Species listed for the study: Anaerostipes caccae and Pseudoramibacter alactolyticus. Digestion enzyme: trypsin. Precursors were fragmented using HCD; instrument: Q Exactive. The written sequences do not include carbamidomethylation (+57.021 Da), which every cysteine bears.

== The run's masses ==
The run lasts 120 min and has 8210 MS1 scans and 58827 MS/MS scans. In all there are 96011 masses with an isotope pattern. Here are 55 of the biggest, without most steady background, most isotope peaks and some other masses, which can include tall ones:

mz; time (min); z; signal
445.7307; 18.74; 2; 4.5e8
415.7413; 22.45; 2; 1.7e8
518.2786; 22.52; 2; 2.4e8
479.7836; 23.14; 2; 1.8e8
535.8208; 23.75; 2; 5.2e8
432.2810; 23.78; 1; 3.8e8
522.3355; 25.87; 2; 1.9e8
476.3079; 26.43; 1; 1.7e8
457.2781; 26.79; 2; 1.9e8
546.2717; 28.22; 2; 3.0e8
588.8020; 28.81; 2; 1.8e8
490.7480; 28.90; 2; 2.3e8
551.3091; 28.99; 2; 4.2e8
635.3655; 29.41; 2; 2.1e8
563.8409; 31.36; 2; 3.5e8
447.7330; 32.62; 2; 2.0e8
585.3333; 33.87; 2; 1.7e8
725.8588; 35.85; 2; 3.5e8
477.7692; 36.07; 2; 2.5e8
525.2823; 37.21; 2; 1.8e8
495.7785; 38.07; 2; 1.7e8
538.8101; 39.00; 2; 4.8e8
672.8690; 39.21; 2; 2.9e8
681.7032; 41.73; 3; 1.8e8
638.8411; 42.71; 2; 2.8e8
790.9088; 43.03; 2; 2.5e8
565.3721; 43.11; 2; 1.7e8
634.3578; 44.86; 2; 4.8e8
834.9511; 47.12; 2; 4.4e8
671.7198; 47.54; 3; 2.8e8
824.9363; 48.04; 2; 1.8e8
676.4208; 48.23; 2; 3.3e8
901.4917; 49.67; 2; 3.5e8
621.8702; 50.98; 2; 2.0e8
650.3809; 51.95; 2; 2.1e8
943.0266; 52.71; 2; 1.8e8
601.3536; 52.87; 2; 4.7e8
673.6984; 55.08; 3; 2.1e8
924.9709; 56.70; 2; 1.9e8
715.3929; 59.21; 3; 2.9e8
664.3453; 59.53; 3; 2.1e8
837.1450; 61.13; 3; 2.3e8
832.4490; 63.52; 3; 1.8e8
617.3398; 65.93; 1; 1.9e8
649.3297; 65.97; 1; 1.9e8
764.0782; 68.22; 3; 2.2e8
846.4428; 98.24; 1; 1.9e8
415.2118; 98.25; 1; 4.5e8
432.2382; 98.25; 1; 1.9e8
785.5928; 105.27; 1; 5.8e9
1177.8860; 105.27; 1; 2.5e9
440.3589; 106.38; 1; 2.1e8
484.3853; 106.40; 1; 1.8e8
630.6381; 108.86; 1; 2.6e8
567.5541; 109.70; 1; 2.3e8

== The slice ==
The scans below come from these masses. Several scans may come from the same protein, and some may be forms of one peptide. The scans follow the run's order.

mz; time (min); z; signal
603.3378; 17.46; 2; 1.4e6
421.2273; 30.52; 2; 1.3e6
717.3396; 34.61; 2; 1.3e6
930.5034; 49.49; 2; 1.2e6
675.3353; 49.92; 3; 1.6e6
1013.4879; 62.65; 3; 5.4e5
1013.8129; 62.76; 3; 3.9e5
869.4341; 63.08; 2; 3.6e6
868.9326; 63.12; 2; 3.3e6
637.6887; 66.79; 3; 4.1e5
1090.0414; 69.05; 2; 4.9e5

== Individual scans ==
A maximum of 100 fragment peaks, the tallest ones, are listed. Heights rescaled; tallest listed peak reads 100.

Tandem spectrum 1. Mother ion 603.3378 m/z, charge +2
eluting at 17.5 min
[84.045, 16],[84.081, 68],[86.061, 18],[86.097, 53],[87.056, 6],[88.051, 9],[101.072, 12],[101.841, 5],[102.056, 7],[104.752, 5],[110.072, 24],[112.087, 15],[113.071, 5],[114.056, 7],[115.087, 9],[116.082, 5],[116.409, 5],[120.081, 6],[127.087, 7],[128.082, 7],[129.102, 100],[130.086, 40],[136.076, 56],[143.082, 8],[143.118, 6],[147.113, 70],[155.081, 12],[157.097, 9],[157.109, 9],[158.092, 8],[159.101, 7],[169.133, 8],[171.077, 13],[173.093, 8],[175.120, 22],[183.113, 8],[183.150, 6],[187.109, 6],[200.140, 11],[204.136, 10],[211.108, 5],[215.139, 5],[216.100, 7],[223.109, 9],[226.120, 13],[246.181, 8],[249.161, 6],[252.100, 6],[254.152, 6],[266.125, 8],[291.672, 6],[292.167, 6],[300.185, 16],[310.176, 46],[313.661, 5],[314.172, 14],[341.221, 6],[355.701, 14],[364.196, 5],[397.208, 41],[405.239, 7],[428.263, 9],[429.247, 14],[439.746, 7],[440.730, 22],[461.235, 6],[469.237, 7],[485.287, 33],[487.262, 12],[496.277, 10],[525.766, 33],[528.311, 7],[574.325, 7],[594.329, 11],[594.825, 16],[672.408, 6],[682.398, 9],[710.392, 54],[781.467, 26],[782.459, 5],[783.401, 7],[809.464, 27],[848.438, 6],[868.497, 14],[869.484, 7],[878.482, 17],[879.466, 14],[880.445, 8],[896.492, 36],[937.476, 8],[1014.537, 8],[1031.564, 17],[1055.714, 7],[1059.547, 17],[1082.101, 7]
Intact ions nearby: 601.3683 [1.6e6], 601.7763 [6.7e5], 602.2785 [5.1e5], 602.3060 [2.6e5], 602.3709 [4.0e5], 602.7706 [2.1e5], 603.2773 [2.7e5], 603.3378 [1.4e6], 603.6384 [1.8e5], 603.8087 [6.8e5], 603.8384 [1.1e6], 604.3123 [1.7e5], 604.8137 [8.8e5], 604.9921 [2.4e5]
Marked peaks: 84.045 is Imm-Q-NH3 | 84.081 is Imm-K-NH3 | 86.097 is Imm-L/I | 101.072 is Imm-Q | 112.087 is Imm-R-NH3 | 127.087 is GP-CO internal | 129.102 is y1-H2O+ | 130.086 is y1-NH3+ | 136.076 is Imm-Y | 147.113 is y1+ | 155.081 is GP internal | 187.109 is VS internal | 216.100 is ASG internal | 226.120 is PQ internal | 291.672 is b6++ | 292.167 is y2-H2O+ | 310.176 is y2+ | 355.701 is b7++ | 397.208 is y3+ | 405.239 is b8++ | 428.263 is b4+ | 439.746 is b9-H2O++ | 485.287 is b5+ | 496.277 is y4+ | 594.329 is prec-H2O++ | 594.825 is prec-NH3++ | 682.398 is a7+ | 710.392 is b7+ | 781.467 is a8+ | 809.464 is b8+ | 868.497 is a9+ | 878.482 is b9-H2O+ | 879.466 is b9-NH3+ | 896.492 is b9+ | 1031.564 is y10-H2O+ | 1059.547 is b10+
Top candidate: RLASGPQVSYK (prob. 0.99)

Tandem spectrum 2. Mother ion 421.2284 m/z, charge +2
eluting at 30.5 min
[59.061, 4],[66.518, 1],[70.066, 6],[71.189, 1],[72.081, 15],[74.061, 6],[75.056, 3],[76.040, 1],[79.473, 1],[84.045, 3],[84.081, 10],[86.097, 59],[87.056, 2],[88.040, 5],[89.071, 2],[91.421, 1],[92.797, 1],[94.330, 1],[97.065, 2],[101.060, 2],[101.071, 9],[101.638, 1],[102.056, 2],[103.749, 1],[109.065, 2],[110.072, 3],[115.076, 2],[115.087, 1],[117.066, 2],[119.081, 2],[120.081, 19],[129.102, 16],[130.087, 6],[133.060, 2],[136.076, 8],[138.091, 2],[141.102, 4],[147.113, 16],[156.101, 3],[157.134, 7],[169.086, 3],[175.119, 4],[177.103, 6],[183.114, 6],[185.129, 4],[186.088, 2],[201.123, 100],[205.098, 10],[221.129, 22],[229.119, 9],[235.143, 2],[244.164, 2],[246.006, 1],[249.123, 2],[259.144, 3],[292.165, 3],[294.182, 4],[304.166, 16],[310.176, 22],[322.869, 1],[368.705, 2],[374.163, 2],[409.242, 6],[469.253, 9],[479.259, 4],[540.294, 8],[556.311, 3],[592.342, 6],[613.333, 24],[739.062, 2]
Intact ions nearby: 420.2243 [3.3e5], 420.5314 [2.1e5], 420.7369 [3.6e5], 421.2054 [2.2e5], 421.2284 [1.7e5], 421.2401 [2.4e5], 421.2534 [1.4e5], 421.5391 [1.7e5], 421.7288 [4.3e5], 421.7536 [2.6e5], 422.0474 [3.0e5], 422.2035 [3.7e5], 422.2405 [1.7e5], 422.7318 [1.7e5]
Marked peaks: 72.081 is Imm-V | 84.081 is Imm-K-NH3 | 86.097 is Imm-L/I | 88.040 is a1+ | 120.081 is Imm-F | 129.102 is y1-H2O+ | 130.087 is y1-NH3+ | 136.076 is Imm-Y | 147.113 is y1+ | 177.103 is GF-CO internal | 201.123 is a2+ | 205.098 is GF internal | 229.119 is b2+ | 292.165 is y2-H2O+ | 304.166 is GFV internal | 310.176 is y2+ | 409.242 is y3+ | 556.311 is y4+ | 613.333 is y5+
Top candidate: DLGFVYK (prob. 0.99)

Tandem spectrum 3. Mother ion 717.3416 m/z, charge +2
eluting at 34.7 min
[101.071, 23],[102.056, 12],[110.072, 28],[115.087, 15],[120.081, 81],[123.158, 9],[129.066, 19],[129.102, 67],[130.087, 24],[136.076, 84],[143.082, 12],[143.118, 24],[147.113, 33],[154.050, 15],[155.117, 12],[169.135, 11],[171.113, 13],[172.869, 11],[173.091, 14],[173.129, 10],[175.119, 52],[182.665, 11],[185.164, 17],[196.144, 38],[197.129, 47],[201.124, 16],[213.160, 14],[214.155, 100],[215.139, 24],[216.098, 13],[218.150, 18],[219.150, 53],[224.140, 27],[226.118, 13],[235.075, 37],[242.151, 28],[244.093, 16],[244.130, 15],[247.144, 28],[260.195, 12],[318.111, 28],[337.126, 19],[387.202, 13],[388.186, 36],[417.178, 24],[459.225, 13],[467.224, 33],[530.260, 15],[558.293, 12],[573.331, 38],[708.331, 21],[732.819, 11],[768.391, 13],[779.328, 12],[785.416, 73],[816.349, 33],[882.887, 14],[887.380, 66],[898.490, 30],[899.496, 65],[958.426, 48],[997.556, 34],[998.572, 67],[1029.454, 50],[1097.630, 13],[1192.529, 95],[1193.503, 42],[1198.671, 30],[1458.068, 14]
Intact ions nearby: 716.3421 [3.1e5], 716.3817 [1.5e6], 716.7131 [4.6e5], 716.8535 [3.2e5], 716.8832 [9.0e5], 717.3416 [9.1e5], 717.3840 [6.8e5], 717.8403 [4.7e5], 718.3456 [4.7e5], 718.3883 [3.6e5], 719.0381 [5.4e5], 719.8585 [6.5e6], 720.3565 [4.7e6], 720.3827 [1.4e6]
Marked peaks: 101.071 is a1+ | 102.056 is Imm-E | 120.081 is Imm-F | 136.076 is Imm-Y | 175.119 is y1+ | 214.155 is a2+ | 224.140 is b2-H2O+ | 242.151 is b2+ | 387.202 is b3-H2O+ | 388.186 is b3-NH3+ | 459.225 is b4-NH3+ | 467.224 is y3+ | 530.260 is b5-NH3+ | 708.331 is prec-H2O++ | 816.349 is y6+ | 887.380 is y7+ | 958.426 is y8+ | 1029.454 is y9+ | 1192.529 is y10+
Top candidate: QIYAAAFSDYER (prob. 0.99)

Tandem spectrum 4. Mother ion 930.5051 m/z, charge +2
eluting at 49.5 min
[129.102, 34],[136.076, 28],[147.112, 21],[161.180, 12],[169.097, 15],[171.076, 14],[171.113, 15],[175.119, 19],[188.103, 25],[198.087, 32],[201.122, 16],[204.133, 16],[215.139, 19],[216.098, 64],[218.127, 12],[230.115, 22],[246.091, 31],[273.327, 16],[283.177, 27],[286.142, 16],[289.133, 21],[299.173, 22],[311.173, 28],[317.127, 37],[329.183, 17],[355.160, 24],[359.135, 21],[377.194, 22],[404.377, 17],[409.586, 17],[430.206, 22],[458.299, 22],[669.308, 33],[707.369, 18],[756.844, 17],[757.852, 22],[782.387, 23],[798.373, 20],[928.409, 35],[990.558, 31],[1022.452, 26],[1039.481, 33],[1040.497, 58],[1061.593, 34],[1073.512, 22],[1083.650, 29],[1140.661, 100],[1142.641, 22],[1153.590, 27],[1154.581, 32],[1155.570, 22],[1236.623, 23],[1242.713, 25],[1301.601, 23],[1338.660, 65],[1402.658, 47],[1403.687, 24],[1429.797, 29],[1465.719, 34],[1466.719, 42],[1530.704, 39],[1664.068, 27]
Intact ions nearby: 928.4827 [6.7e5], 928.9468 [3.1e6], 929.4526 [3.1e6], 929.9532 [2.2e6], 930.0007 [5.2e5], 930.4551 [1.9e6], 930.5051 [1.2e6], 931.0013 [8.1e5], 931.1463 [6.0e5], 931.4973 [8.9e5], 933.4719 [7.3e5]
Marked peaks: nothing assigned
Top candidate: no reliable match

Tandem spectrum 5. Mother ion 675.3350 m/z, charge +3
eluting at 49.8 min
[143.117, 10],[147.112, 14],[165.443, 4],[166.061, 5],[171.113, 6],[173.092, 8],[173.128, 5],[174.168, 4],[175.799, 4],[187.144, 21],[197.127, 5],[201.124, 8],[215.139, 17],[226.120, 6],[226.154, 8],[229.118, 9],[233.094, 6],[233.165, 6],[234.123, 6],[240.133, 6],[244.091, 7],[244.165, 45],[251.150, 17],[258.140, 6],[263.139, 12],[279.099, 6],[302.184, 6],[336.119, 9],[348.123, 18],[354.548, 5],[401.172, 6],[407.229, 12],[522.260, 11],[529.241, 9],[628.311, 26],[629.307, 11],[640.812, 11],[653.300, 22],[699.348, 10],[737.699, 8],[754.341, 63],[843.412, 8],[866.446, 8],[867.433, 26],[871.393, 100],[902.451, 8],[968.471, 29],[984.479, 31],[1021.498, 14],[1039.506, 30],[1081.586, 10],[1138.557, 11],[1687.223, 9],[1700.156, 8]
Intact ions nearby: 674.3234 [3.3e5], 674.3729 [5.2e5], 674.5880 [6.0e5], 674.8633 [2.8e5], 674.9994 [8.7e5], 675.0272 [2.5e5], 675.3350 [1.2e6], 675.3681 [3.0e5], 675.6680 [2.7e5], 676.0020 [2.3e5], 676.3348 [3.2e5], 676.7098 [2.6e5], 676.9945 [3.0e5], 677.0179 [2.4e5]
Marked peaks: 143.117 is VA-CO internal | 147.112 is y1+ | 171.113 is VA internal | 173.092 is AT internal | 187.144 is TI-CO internal | 197.127 is TI-H2O internal | 215.139 is TI internal | 226.154 is y2-H2O+ | 233.094 is TM internal | 244.091 is ADG internal | 244.165 is y2+ | 251.150 is b2+ | 279.099 is YD internal | 348.123 is TMD internal | 407.229 is y3+ | 522.260 is y4+ | 529.241 is b4+ | 628.311 is b5+ | 653.300 is y5+ | 699.348 is b6+ | 754.341 is y6+ | 867.433 is y7+ | 871.393 is b8+ | 968.471 is y8+ | 984.479 is b9+ | 1021.498 is y9-H2O+ | 1039.506 is y9+ | 1138.557 is b11-H2O+
Top candidate: LHYDVADGIATITMDYPK via the M+1 peak (prob. 0.99)

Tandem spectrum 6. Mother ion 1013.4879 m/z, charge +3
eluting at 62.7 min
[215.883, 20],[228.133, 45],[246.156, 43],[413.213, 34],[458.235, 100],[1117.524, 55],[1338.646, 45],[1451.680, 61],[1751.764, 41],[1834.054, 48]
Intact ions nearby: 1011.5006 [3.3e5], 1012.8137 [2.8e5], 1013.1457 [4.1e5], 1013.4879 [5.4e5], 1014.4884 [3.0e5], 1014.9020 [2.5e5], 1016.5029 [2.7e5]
Marked peaks: 228.133 is b2+ | 246.156 is y2+ | 413.213 is b4+ | 458.235 is y4+ | 1117.524 is y10+ | 1338.646 is b24++
Top candidate: NLNAIDEQM(ox)ADELIYAVEKAESDPDAR via the M+2 peak (prob. 0.60) / none of these (prob. 0.40)

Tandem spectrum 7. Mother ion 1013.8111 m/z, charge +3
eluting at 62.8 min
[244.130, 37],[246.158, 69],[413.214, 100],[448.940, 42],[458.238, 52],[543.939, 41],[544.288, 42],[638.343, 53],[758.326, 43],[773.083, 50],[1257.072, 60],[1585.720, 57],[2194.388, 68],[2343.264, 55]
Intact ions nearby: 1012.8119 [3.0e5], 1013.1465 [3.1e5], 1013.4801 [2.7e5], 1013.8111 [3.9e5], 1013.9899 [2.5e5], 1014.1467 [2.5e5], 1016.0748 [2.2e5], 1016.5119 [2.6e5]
Marked peaks: 246.158 is y2+ | 413.214 is b4+ | 458.238 is y4+
Top candidate: NLNAIDEQM(ox)ADELIYAVEKAESDPDAR via the M+3 peak (prob. 0.55) / none of these (prob. 0.45)

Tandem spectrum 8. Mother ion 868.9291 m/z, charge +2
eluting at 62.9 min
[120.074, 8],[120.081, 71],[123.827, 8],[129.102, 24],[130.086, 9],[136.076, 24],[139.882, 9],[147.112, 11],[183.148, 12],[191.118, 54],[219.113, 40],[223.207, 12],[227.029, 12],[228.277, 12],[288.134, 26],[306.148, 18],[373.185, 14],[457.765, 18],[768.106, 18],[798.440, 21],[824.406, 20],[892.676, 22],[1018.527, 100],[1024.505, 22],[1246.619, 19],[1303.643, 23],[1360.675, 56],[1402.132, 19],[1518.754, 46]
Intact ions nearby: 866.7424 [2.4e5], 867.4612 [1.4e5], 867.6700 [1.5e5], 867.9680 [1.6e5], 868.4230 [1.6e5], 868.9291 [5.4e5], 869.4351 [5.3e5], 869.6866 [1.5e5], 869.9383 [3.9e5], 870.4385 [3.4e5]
Marked peaks: 120.081 is Imm-F | 129.102 is y1-H2O+ | 130.086 is y1-NH3+ | 136.076 is Imm-Y | 147.112 is y1+ | 191.118 is a2+ | 219.113 is b2+ | 288.134 is b3-H2O+ | 306.148 is b3+ | 798.440 is y6+ | 824.406 is y15-H2O++ | 1018.527 is y8+ | 1246.619 is y10+ | 1303.643 is y11+ | 1360.675 is y12+ | 1518.754 is y14+
Top candidate: AFSAGGDIGYFYDLIK (prob. 0.99)

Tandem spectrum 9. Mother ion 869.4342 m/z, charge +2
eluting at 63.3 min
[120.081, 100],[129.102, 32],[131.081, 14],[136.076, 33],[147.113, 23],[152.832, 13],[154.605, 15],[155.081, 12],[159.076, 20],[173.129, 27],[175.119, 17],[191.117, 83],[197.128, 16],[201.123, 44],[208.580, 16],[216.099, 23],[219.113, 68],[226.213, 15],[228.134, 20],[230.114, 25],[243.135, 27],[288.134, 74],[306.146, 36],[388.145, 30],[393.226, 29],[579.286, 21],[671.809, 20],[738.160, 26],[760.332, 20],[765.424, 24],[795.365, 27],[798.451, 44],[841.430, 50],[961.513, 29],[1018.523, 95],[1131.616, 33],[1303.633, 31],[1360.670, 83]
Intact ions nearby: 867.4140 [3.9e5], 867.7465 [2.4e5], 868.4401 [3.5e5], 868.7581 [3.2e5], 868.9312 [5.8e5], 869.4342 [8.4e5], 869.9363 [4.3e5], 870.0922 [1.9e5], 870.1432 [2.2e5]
Marked peaks: 120.081 is Imm-F | 129.102 is y1-H2O+ | 131.081 is SA-CO internal | 136.076 is Imm-Y | 147.113 is y1+ | 159.076 is SA internal | 191.117 is a2+ | 216.099 is SAG internal | 219.113 is b2+ | 288.134 is b3-H2O+ | 306.146 is b3+ | 798.451 is y6+ | 961.513 is y7+ | 1018.523 is y8+ | 1131.616 is y9+ | 1303.633 is y11+ | 1360.670 is y12+
Top candidate: AFSAGGDIGYFYDLIK via the M+1 peak (prob. 0.99)

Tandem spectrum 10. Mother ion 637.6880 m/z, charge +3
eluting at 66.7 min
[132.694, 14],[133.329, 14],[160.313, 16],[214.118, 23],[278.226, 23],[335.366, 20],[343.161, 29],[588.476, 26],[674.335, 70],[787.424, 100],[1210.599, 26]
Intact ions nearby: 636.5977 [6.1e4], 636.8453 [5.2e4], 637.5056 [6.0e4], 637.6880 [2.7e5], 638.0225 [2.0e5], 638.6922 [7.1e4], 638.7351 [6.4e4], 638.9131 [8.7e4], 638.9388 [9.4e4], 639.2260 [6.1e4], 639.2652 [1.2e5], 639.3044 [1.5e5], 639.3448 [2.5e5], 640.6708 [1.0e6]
Marked peaks: 214.118 is b3+ | 343.161 is GGLD internal | 674.335 is y6+ | 787.424 is y7+
Top candidate: VGGLDIGGIAGTILGAAYHR (prob. 0.60) / none of these (prob. 0.40)

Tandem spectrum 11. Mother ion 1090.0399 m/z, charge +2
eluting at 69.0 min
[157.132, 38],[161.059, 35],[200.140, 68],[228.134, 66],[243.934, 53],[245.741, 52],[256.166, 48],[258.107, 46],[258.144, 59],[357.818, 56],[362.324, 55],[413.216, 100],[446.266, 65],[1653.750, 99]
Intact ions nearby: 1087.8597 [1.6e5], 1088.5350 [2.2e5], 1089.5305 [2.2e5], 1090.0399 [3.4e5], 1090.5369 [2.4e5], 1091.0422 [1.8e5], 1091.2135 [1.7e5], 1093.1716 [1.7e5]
Marked peaks: 200.140 is a2+ | 228.134 is b2+ | 258.107 is EQ internal | 258.144 is y2-H2O+ | 413.216 is b4+ | 446.266 is y4+ | 1653.750 is y14+
Top candidate: NLNAIDEQMADELIYAVEK (prob. 0.60) / none of these (prob. 0.40)

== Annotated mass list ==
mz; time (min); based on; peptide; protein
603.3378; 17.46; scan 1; RLASGPQVSYK; Enoyl-CoA hydratase/isomerase family protein (B0MIL9)
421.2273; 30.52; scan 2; DLGFVYK; Enoyl-CoA hydratase/isomerase family protein (B0MIL9)
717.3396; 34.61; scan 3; QIYAAAFSDYER; Enoyl-CoA hydratase/isomerase family protein (B0MIL9)
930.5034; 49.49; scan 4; unassigned; -
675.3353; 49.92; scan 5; LHYDVADGIATITMDYPK via the M+1 peak; Enoyl-CoA hydratase/isomerase family protein (B0MIL9)
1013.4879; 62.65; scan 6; NLNAIDEQM(ox)ADELIYAVEKAESDPDAR via the M+2 peak (uncertain); Enoyl-CoA hydratase/isomerase family protein (B0MIL9), if the peptide is right
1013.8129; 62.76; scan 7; NLNAIDEQM(ox)ADELIYAVEKAESDPDAR via the M+3 peak (uncertain); Enoyl-CoA hydratase/isomerase family protein (B0MIL9), if the peptide is right
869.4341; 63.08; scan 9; AFSAGGDIGYFYDLIK via the M+1 peak; Enoyl-CoA hydratase/isomerase family protein (B0MIL9)
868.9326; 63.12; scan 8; AFSAGGDIGYFYDLIK; Enoyl-CoA hydratase/isomerase family protein (B0MIL9)
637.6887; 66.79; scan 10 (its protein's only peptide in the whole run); VGGLDIGGIAGTILGAAYHR (uncertain); cobT, if the peptide is right (rests on one peptide)
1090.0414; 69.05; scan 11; NLNAIDEQMADELIYAVEK (uncertain); Enoyl-CoA hydratase/isomerase family protein (B0MIL9), if the peptide is right

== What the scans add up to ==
- Scans 1, 2, 3, 5, 8 and 9: 5 peptides of Enoyl-CoA hydratase/isomerase family protein (ANACAC_03474, B0MIL9, Anaerostipes caccae). These scans cover residues 6-23, 60-75, 178-184, 201-211 and 216-227 of its 264 residues. Scans 6, 7 and 11 may belong here too.